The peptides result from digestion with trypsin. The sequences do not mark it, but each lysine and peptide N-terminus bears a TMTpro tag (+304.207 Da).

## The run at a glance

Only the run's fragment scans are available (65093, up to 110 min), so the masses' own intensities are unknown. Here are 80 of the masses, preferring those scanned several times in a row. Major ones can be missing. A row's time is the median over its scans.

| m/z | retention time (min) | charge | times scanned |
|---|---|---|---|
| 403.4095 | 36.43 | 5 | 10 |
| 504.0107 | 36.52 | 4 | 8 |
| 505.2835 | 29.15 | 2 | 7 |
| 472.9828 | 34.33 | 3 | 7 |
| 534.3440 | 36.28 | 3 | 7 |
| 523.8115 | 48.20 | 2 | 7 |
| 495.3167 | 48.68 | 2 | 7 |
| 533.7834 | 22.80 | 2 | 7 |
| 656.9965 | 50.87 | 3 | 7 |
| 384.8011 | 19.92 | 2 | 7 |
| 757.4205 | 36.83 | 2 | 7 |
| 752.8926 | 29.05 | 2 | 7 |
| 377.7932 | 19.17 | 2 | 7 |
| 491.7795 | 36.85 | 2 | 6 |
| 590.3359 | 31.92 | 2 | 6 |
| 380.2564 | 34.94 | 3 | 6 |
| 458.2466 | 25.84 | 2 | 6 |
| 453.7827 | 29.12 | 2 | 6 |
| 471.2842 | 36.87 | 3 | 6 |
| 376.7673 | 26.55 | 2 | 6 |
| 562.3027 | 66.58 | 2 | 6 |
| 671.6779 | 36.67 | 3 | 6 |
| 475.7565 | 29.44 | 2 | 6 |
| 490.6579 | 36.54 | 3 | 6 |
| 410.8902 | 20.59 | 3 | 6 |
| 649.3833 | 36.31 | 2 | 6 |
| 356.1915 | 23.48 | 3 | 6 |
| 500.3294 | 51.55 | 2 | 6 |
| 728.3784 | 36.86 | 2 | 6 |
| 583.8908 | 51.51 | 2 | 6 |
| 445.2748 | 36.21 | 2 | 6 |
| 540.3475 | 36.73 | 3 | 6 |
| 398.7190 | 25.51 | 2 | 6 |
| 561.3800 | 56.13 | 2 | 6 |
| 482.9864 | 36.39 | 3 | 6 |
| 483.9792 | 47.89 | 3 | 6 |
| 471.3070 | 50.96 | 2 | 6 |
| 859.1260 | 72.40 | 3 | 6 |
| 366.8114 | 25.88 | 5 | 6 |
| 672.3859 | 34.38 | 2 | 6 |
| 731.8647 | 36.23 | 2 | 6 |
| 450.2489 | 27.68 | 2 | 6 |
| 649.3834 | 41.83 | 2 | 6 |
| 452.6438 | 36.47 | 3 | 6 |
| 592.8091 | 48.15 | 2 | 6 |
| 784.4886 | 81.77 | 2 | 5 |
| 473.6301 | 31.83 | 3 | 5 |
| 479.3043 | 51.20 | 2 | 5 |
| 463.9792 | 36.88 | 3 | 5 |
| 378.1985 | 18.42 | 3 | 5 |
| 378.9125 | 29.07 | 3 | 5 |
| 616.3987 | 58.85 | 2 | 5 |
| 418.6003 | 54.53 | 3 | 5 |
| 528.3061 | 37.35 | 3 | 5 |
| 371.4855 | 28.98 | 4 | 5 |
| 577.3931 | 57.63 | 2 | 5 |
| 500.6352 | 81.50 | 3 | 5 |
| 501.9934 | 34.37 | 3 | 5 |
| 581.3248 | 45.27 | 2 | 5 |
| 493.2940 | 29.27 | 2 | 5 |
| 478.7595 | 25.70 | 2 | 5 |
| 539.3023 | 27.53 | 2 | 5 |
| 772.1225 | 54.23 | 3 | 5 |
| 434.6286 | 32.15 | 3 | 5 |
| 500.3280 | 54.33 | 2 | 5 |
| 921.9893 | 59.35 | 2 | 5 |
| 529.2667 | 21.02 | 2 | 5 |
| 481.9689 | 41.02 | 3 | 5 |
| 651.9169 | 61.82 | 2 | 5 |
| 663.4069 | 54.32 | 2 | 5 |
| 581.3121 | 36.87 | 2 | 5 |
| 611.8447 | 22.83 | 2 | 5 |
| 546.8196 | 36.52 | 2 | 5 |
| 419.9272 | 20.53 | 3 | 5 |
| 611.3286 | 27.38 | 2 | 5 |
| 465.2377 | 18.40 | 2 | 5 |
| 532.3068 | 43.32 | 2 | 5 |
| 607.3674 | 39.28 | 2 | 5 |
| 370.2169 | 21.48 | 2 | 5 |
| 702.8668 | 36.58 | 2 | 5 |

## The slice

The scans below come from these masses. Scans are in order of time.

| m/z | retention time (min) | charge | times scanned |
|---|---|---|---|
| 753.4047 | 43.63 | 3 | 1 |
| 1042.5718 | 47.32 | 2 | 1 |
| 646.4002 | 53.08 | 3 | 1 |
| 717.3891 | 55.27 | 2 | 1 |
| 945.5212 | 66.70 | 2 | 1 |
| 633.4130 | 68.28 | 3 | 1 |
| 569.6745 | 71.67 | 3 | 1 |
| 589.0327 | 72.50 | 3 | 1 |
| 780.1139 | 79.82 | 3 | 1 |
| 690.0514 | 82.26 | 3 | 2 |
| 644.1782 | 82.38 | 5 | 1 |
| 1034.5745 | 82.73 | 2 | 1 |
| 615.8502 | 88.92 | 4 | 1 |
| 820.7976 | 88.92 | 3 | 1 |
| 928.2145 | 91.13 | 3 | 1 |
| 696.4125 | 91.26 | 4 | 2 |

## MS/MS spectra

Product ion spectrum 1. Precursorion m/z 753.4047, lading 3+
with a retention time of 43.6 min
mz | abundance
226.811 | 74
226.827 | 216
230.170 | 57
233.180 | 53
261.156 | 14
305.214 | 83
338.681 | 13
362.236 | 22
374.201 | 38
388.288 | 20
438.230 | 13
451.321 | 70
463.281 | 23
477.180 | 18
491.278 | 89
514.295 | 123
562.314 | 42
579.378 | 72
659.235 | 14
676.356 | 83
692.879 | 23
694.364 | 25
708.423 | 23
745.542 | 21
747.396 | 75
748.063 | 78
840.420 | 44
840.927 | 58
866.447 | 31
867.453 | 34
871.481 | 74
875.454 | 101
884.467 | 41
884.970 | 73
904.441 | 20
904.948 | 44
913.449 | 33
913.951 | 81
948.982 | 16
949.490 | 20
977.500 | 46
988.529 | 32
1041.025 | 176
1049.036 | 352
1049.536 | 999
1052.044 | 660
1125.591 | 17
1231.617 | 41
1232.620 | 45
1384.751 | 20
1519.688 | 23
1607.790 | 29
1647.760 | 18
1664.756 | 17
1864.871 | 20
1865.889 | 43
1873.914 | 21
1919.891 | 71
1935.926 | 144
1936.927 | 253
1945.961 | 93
Fragment assignments: 305.214 tag ion; 362.236 b1; 451.321 y1; 463.281 a2; 491.278 b2; 514.295 y5(2+); 562.314 b3; 579.378 y2; 676.356 b4; 694.364 b10(2+); 708.423 y3; 747.396 b5; 840.420 b12(2+); 840.927 b12(2+) 13C; 871.481 y4; 875.454 b6; 884.467 y12(2+); 884.970 y12(2+) 13C; 904.441 b13(2+); 948.982 y13(2+); 949.490 y13(2+) 13C; 988.529 b7; 1125.591 y6-NH3; 1231.617 b9; 1232.620 b9 13C
Sequence: GEANAQLQDRYEQK (secure)

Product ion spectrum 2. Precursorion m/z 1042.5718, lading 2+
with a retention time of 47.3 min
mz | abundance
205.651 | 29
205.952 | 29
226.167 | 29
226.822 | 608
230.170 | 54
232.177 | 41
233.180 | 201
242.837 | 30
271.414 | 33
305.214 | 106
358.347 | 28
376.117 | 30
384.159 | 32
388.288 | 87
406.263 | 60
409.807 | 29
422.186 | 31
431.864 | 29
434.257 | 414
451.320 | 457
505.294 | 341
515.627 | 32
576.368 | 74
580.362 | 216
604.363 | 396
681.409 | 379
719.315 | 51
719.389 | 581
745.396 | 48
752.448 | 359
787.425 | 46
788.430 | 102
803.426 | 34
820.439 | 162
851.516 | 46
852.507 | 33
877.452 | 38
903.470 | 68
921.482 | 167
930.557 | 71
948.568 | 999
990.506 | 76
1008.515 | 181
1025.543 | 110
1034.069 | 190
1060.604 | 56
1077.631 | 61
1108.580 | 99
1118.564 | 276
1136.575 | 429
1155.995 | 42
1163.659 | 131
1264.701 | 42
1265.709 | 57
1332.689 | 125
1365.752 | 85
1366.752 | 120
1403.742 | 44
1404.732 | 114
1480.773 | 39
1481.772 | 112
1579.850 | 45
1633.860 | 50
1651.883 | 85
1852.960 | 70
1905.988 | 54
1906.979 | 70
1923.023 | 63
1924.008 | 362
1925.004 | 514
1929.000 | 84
Fragment assignments: 305.214 tag ion; 406.263 a1; 434.257 b1; 451.320 y1; 505.294 b2; 576.368 a3; 580.362 y2; 604.363 b3; 681.409 y3; 719.389 b4; 752.448 y4; 820.439 b5; 851.516 y5; 903.470 b6-H2O; 921.482 b6; 930.557 y6-H2O; 948.568 y6; 990.506 b7-H2O; 1008.515 b7; 1108.580 a8; 1118.564 b8-H2O; 1136.575 b8; 1163.659 y8; 1264.701 y9; 1265.709 y9 13C; 1332.689 b10; 1365.752 y10; 1366.752 y10 13C; 1403.742 b11; 1480.773 y11; 1579.850 y12; 1633.860 y13-NH3
Sequence: EAVDTTSQPVATEK (secure)

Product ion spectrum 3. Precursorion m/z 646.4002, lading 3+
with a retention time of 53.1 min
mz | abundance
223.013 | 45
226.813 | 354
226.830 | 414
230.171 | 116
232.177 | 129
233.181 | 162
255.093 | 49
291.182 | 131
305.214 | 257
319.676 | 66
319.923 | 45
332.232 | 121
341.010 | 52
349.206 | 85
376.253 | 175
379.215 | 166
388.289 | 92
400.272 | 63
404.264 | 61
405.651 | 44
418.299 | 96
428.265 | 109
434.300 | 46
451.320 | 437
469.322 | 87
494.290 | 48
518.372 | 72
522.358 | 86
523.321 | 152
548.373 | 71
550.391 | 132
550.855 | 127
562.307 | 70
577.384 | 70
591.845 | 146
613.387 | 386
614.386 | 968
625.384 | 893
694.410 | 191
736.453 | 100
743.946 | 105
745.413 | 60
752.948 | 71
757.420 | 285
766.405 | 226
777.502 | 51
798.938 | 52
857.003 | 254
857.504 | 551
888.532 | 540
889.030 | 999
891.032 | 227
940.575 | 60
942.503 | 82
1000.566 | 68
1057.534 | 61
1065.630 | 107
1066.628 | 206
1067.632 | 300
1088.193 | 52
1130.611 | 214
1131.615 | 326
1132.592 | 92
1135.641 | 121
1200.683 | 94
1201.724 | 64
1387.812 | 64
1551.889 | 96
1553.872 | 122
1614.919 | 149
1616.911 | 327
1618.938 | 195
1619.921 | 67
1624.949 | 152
Fragment assignments: 305.214 tag ion; 434.300 y1-NH3; 451.320 y1; 469.322 b3(2+); 550.391 y2; 550.855 b4(2+); 591.845 y8-H2O(2+); 694.410 b7(2+); 736.453 y4; 743.946 b8(2+); 1000.566 y6; 1200.683 y8; 1387.812 b7
Sequence: KLSYTGEVK (probable)

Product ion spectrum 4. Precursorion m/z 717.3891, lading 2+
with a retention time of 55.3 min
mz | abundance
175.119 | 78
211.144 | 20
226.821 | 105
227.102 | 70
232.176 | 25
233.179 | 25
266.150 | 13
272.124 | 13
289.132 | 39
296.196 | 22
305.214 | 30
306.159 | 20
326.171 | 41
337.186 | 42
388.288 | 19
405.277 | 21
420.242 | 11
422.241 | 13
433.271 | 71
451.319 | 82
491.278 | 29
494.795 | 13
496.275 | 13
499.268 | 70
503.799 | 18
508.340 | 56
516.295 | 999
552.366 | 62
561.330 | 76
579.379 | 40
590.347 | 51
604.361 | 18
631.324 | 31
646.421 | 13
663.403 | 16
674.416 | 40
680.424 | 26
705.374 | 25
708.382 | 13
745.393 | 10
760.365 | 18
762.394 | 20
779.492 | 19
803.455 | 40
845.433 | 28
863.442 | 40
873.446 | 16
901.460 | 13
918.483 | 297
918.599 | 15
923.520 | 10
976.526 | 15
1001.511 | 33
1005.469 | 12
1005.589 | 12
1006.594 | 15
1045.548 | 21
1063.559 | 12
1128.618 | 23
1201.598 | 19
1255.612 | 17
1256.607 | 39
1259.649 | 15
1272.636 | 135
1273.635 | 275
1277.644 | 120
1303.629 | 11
Fragment assignments: 175.119 y1; 211.144 internal PI; 289.132 y2-NH3; 305.214 tag ion; 306.159 y2; 326.171 internal DPI; 405.277 a1; 433.271 b1; 499.268 y4-NH3; 516.295 y4; 561.330 b2; 631.324 y5; 646.421 a3; 674.416 b3; 708.382 prec-H2O(2+); 760.365 y6; 803.455 b4; 873.446 y7; 901.460 b5-NH3; 918.483 b5; 1001.511 y8; 1128.618 b7; 1259.649 b8
Sequence: QQIEDPIMR (secure)

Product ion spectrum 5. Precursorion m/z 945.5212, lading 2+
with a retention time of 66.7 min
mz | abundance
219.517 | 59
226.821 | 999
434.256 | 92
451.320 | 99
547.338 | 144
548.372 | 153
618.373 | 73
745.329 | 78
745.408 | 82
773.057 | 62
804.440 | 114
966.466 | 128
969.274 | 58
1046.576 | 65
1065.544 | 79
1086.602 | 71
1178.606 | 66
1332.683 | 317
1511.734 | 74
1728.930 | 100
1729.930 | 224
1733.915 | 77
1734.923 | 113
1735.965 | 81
Fragment assignments: no ion series assigned
Sequence: none found

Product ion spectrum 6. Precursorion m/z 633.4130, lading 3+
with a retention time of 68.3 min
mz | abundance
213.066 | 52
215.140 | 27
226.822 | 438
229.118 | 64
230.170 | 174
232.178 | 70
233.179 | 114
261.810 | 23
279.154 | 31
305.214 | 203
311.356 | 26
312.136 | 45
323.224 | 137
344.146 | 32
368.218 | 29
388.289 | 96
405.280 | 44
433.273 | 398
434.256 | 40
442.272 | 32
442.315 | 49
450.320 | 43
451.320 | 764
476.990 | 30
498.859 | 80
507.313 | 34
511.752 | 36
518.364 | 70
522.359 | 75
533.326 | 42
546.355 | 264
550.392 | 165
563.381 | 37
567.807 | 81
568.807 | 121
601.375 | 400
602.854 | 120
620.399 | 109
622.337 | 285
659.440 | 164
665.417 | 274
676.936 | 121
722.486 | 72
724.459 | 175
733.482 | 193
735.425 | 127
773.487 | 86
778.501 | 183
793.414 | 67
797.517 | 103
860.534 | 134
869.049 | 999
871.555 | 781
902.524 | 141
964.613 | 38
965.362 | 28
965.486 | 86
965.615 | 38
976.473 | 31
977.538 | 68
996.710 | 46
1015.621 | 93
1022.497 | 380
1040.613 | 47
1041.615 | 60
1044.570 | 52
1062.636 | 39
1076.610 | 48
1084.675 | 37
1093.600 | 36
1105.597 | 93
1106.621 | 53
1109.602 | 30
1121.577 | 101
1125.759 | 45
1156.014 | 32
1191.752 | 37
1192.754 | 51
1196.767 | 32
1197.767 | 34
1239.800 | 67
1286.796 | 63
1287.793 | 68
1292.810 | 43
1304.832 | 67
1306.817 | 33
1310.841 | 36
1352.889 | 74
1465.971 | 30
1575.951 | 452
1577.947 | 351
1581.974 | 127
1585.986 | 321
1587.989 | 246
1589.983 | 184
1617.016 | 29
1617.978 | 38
Fragment assignments: 305.214 tag ion; 405.280 a1; 433.273 b1; 442.315 y2(2+); 451.320 y1; 498.859 y3(2+); 518.364 a2; 546.355 b2; 563.381 y4(2+); 620.399 y5(2+); 659.440 b3; 676.936 y6(2+); 724.459 b7(2+); 733.482 y7(2+); 773.487 b4; 902.524 b5; 996.710 y3; 1015.621 b6; 1125.759 y4; 1239.800 y5; 1352.889 y6; 1465.971 y7
Sequence: QILNELKK (secure)

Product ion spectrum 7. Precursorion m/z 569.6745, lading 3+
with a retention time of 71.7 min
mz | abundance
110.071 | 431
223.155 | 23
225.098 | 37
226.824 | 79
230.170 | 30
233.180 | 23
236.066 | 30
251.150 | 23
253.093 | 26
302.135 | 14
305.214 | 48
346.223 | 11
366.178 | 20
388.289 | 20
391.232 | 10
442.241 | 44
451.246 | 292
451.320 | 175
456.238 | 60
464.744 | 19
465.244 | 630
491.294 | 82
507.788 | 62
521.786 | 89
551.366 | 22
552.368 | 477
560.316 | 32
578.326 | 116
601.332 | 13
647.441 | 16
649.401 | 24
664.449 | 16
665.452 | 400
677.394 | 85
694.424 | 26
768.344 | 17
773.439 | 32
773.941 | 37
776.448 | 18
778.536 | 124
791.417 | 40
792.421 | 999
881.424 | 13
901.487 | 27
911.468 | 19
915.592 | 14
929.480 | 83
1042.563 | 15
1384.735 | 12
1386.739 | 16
Fragment assignments: 110.071 imm(H); 223.155 internal HL-CO; 225.098 internal DH-CO; 251.150 internal HL; 253.093 internal DH; 302.135 internal SVD; 305.214 tag ion; 366.178 internal DHL; 451.320 y1; 456.238 b5-H2O(2+); 465.244 b5(2+); 491.294 b1; 521.786 b6(2+); 552.368 y2; 560.316 b2-H2O; 578.326 b2; 647.441 y3-H2O; 649.401 a3; 665.452 y3; 677.394 b3; 778.536 y4; 792.421 b4; 901.487 a5; 911.468 b5-H2O; 915.592 y5; 929.480 b5; 1042.563 b6
Sequence: WSVDHLITK (secure)

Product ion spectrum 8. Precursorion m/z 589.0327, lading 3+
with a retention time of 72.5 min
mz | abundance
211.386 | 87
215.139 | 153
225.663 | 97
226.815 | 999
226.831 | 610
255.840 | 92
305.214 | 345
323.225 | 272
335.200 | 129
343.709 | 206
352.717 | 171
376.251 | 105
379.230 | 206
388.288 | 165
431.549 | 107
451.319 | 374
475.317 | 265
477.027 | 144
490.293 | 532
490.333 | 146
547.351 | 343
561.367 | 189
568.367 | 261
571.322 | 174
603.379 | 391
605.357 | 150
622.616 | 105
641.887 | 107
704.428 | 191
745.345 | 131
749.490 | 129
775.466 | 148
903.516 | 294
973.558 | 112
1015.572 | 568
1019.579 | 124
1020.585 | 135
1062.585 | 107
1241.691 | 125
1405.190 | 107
Fragment assignments: 305.214 tag ion; 376.251 b1; 490.293 b2; 603.379 b3; 704.428 b4; 749.490 y4; 775.466 b5; 903.516 b6
Sequence: ANLTAQINKLA (secure)

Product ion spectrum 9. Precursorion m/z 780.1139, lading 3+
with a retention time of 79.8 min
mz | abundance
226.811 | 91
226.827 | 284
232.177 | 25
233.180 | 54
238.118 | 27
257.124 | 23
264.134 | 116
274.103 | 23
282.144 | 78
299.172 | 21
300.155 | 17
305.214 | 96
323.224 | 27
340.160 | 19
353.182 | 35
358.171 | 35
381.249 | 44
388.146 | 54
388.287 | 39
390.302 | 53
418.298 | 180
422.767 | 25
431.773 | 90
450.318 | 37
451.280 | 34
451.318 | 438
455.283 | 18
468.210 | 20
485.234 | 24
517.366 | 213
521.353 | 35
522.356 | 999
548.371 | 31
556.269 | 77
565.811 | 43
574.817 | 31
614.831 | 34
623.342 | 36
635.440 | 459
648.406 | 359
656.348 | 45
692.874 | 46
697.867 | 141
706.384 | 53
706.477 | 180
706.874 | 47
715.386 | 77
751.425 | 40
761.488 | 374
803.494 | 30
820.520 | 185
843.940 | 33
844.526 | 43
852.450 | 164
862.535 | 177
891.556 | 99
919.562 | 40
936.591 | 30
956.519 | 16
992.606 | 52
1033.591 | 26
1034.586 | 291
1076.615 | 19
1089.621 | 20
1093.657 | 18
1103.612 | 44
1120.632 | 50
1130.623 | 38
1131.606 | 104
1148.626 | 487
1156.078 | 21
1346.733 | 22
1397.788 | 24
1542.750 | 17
Fragment assignments: 257.124 internal ANA; 274.103 internal TGD; 282.144 internal PTT-H2O; 299.172 internal NAI; 300.155 internal PTT; 305.214 tag ion; 358.171 internal TANA; 388.146 internal TGDN; 390.302 a1; 418.298 b1; 451.318 y1; 485.234 internal PTTAN; 517.366 b2; 522.356 y2; 556.269 internal PTTANA; 635.440 y3; 648.406 b3; 706.477 y4; 761.488 b4; 803.494 y5-NH3; 820.520 y5; 844.526 b5-H2O; 862.535 b5; 891.556 y6; 919.562 b6; 992.606 y7; 1034.586 b7; 1076.615 y8-NH3; 1093.657 y8; 1120.632 a8; 1130.623 b8-H2O; 1131.606 b8-NH3; 1148.626 b8; 1346.733 b10
Sequence: LVMLTGDNPTTANAIAK (secure)

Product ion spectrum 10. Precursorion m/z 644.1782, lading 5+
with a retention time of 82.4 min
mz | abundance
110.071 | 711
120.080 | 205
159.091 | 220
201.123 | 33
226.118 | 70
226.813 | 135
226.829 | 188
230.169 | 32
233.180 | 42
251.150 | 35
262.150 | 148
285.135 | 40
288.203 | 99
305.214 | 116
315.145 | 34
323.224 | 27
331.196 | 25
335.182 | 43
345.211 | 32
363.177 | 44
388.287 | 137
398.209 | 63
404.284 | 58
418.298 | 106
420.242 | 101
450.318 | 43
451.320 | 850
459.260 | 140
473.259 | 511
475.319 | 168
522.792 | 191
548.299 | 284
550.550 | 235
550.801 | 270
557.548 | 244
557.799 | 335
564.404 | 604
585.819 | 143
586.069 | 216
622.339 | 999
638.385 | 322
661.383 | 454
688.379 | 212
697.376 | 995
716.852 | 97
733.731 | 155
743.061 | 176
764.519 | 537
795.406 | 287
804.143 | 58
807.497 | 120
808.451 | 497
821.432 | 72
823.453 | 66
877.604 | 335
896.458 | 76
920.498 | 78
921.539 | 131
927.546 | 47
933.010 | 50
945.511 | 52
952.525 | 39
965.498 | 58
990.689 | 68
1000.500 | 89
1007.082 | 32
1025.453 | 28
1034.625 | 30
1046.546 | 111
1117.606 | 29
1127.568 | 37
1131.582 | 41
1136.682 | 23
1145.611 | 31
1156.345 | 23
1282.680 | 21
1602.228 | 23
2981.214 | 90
Fragment assignments: 110.071 imm(H); 120.080 imm(F); 201.123 internal LS; 226.118 internal PQ; 251.150 internal HL; 285.135 internal FH; 305.214 tag ion; 363.177 internal PQH; 420.242 b1; 451.320 y1; 473.259 b5(2+); 522.792 b6(2+); 548.299 b2; 564.404 y2; 585.819 b8-H2O(2+); 622.339 b11(3+); 661.383 b3; 697.376 b13(3+); 716.852 b10(2+); 743.061 b14(3+); 764.519 y4; 808.451 b4; 877.604 y5; 933.010 b11(2+); 945.511 b5; 990.689 y6; 1136.682 y15(2+)
Sequence: DQIFHVGSDEKPQHLLSLLK (secure)

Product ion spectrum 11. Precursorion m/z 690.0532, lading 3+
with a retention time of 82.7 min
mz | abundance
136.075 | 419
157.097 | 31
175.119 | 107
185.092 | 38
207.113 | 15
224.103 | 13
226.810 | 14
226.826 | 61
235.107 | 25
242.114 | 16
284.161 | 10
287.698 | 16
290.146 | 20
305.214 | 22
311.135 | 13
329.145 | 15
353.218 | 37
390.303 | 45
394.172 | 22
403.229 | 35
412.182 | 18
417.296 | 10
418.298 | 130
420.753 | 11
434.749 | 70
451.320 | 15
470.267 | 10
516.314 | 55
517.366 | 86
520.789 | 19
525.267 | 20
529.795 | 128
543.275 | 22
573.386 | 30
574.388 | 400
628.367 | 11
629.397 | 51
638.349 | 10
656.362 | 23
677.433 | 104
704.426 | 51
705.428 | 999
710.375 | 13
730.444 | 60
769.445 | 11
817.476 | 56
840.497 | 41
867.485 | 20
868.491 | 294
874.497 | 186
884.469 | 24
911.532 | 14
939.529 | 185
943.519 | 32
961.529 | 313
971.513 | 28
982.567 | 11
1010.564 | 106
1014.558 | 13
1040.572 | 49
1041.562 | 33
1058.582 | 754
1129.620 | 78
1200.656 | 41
Fragment assignments: 136.075 imm(Y); 157.097 internal VG; 175.119 y1; 185.092 internal PS; 207.113 internal YA-CO; 224.103 internal PSG-H2O; 235.107 internal YA; 242.114 internal PSG; 290.146 y2; 305.214 tag ion; 329.145 internal PSGS; 390.303 a1; 403.229 y3; 418.298 b1; 516.314 y4; 517.366 b2; 520.789 y10-H2O(2+); 529.795 y10(2+); 543.275 internal PSGSTL; 574.388 b3; 629.397 y5; 677.433 a4; 705.428 b4; 730.444 y6; 817.476 y7; 840.497 a5; 868.491 b5; 874.497 y8; 911.532 a6; 939.529 b6; 943.519 y9-H2O; 961.529 y9; 982.567 a7; 1010.564 b7; 1040.572 y10-H2O; 1041.562 y10-NH3; 1058.582 y10; 1129.620 y11; 1200.656 y12
Sequence: IVGMYAAPSGSTLLIDR (secure)

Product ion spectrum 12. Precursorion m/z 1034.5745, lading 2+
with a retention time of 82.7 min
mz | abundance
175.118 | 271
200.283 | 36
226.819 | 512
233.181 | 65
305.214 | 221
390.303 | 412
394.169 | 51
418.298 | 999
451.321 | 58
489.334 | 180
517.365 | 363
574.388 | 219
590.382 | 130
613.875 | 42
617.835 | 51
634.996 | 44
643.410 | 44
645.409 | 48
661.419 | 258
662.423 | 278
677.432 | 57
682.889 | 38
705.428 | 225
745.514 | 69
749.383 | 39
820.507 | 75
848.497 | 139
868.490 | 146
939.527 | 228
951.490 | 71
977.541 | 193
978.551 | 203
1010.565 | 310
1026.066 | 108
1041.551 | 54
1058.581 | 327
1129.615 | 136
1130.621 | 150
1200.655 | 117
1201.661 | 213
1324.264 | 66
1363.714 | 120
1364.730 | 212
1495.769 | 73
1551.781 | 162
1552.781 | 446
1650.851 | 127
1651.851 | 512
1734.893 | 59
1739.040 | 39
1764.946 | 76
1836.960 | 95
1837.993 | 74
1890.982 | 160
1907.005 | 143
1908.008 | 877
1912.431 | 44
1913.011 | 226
Same neutral mass as scan 11, in a different charge state and at about the same time. Shared peaks include that scan's b4, b5, b6, b7, y1, y10, y11 and y12.
Fragment assignments: 175.118 y1; 305.214 tag ion; 390.303 a1; 418.298 b1; 517.365 b2; 574.388 b3; 677.432 a4; 705.428 b4; 868.490 b5; 939.527 b6; 1010.565 b7; 1026.066 prec-NH3(2+); 1041.551 y10-NH3; 1058.581 y10; 1129.615 y11; 1130.621 y11 13C; 1200.655 y12; 1363.714 y13; 1551.781 y15; 1650.851 y16
Sequence: IVGMYAAPSGSTLLIDR (secure)

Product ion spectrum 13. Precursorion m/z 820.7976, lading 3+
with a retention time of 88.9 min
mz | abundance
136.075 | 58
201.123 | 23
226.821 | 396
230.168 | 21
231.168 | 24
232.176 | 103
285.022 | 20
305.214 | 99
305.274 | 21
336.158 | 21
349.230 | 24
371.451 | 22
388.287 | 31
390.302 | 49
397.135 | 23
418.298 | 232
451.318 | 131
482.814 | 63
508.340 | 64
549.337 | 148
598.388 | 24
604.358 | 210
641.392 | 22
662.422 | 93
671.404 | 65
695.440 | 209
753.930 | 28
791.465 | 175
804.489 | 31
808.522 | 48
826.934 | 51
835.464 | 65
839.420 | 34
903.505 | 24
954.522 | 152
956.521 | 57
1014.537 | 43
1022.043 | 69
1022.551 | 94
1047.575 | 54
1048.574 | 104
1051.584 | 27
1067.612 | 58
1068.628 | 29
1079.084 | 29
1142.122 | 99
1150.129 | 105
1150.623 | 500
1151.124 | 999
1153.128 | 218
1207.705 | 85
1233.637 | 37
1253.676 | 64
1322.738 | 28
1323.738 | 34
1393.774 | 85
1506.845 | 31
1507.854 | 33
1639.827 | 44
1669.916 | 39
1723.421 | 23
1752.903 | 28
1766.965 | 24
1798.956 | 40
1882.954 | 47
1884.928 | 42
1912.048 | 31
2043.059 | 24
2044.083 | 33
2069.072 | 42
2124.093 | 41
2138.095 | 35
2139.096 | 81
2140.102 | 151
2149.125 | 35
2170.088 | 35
Fragment assignments: 136.075 imm(Y); 305.214 tag ion; 390.302 a1; 418.298 b1; 451.318 y1; 482.814 y5(2+); 549.337 b2; 598.388 y2; 604.358 y7(2+); 662.422 b3; 695.440 y3; 753.930 y10(2+); 791.465 b4; 808.522 y4; 826.934 b11(2+); 835.464 y11(2+); 954.522 b5; 956.521 y13(2+); 1022.043 y14(2+); 1022.551 y14(2+) 13C; 1067.612 b6; 1207.705 y7; 1253.676 b8; 1322.738 y8; 1323.738 y8 13C; 1393.774 y9; 1506.845 y10; 1507.854 y10 13C; 1669.916 y11; 1798.956 y12; 1912.048 y13; 2043.059 y14
Sequence: LMLEYIADNERLPFK (secure)

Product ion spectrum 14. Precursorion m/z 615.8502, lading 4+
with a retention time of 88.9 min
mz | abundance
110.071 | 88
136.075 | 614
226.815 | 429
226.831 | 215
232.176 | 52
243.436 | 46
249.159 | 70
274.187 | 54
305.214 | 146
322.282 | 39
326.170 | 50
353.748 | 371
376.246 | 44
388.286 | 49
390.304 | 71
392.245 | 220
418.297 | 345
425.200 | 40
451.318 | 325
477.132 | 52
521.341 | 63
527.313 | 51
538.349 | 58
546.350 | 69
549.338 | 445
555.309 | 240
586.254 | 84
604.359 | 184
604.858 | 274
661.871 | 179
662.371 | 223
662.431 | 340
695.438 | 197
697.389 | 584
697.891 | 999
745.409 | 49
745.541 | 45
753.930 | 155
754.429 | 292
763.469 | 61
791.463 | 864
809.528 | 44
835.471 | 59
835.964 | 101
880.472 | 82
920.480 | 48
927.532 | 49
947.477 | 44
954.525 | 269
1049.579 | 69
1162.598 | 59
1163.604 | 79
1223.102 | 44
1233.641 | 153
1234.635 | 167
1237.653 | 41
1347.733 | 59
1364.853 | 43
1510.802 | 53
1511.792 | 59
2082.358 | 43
Same neutral mass as scan 13, at another charge and at about the same time. Recurring here: that scan's b2, b4, b5, y1, y3, y7(2+), y10(2+) and y11(2+).
Fragment assignments: 136.075 imm(Y); 305.214 tag ion; 390.304 a1; 418.297 b1; 451.318 y1; 521.341 a2; 549.338 b2; 604.359 y7(2+); 604.858 y7(2+) 13C; 661.871 y8(2+); 662.371 y8(2+) 13C; 695.438 y3; 697.389 y9(2+); 753.930 y10(2+); 763.469 a4; 791.463 b4; 835.471 y11(2+); 954.525 b5
Sequence: LMLEYIADNERLPFK (secure)

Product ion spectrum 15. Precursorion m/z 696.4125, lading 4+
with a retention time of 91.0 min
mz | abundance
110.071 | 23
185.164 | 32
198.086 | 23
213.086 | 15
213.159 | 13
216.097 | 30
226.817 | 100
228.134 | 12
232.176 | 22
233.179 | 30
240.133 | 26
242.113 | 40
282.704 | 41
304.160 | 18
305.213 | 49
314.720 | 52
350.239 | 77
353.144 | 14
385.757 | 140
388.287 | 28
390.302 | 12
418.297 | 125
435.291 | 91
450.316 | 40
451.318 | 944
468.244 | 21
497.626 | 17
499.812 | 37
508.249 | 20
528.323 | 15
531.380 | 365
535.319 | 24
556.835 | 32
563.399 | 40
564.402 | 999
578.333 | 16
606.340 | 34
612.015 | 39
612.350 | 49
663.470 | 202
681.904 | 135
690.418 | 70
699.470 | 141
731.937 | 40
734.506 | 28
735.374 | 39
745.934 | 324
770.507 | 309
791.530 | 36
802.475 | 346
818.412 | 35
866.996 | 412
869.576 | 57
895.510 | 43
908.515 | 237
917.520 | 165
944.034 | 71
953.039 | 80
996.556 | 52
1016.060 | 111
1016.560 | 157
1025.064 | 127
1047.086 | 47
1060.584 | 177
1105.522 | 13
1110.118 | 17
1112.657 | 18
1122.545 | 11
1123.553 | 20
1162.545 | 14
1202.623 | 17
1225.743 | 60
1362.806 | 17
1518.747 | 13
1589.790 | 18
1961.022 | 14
Fragment assignments: 110.071 imm(H); 185.164 internal VL-CO; 198.086 internal ASG-H2O; 213.159 internal VL; 216.097 internal ASG; 228.134 internal GGL; 240.133 internal PAA; 282.704 y2(2+); 305.213 tag ion; 390.302 a1; 418.297 b1; 451.318 y1; 468.244 internal PAAVE; 508.249 internal HQIE; 531.380 b2; 564.402 y2; 663.470 y3; 681.904 b11(2+); 699.470 b4; 734.506 y4; 745.934 b12(2+); 770.507 b5; 791.530 y5; 802.475 b13(2+); 866.996 b14(2+); 869.576 b6; 908.515 b15-H2O(2+); 917.520 b15(2+); 944.034 b16-H2O(2+); 953.039 b16(2+); 996.556 b17(2+); 1016.060 b18-H2O(2+); 1016.560 b18-NH3(2+); 1025.064 b18(2+); 1060.584 b19(2+); 1110.118 b20(2+); 1112.657 b9; 1225.743 b10; 1362.806 b11
Sequence: LIPAAVEGGLHQIETASGAVLK (secure)

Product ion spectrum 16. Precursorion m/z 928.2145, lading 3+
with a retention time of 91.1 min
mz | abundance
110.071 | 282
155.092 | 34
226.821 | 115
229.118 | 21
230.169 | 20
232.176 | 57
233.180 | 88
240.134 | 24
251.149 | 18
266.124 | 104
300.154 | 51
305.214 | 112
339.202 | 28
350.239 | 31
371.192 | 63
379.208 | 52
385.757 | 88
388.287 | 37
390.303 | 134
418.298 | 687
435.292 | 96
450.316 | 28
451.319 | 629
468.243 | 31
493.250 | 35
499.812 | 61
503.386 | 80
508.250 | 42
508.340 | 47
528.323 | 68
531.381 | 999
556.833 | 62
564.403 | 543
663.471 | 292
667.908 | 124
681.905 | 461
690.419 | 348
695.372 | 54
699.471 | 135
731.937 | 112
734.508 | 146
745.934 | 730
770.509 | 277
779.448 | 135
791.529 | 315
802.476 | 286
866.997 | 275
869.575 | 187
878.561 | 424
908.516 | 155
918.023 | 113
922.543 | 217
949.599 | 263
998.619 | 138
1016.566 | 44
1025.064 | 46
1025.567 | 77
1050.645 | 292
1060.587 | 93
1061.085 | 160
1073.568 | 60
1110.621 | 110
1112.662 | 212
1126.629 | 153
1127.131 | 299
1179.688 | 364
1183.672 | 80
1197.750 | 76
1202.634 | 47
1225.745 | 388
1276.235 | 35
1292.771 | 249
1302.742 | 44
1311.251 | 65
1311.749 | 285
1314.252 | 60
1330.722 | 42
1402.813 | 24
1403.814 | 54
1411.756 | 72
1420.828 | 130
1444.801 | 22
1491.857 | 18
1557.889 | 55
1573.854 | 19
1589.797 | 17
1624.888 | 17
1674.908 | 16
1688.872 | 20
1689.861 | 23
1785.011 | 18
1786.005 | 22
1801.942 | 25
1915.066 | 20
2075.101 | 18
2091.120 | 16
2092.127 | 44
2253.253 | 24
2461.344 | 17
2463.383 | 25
Same neutral mass as scan 15, at another charge and at about the same time. Recurring here: scan 15's b14(2+), b18(2+), b19(2+), y1, y2, y3, y4 and y5.
Fragment assignments: 110.071 imm(H); 229.118 internal VE; 240.134 internal PAA; 251.149 internal LH; 266.124 internal HQ; 300.154 internal AVE; 305.214 tag ion; 339.202 internal PAAV; 371.192 internal QIE; 379.208 internal LHQ; 390.303 a1; 418.298 b1; 451.319 y1; 468.243 internal PAAVE; 503.386 a2; 508.250 internal HQIE; 531.381 b2; 564.403 y2; 663.471 y3; 681.905 b11(2+); 699.471 b4; 734.508 y4; 745.934 b12(2+); 770.509 b5; 779.448 y12(2+); 791.529 y5; 802.476 b13(2+); 866.997 b14(2+); 869.575 b6; 878.561 y6; 908.516 b15-H2O(2+); 922.543 prec-NH3(3+); 949.599 y7; 998.619 b7; 1025.064 b18(2+); 1025.567 b18(2+) 13C; 1050.645 y8; 1060.587 b19(2+); 1061.085 b19(2+) 13C; 1112.662 b9; 1126.629 y20(2+); 1127.131 y20(2+) 13C; 1179.688 y9; 1197.750 a10; 1225.745 b10; 1292.771 y10; 1402.813 y11-H2O; 1403.814 y11-NH3; 1420.828 y11; 1557.889 y12; 1785.011 y15; 1786.005 y15 13C
Sequence: LIPAAVEGGLHQIETASGAVLK (secure)

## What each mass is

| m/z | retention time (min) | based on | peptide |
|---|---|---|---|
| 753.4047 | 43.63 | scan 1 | GEANAQLQDRYEQK |
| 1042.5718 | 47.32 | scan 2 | EAVDTTSQPVATEK |
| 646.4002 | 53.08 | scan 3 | KLSYTGEVK |
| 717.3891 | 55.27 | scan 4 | QQIEDPIMR |
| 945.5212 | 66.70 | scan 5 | unassigned |
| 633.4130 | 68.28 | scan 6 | QILNELKK |
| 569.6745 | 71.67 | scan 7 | WSVDHLITK |
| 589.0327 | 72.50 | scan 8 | ANLTAQINKLA |
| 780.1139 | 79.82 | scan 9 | LVMLTGDNPTTANAIAK |
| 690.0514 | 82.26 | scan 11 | IVGMYAAPSGSTLLIDR |
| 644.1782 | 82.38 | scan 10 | DQIFHVGSDEKPQHLLSLLK |
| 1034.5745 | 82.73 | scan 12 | IVGMYAAPSGSTLLIDR |
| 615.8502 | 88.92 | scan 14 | LMLEYIADNERLPFK |
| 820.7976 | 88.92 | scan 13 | LMLEYIADNERLPFK |
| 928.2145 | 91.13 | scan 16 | LIPAAVEGGLHQIETASGAVLK |
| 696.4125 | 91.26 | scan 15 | LIPAAVEGGLHQIETASGAVLK |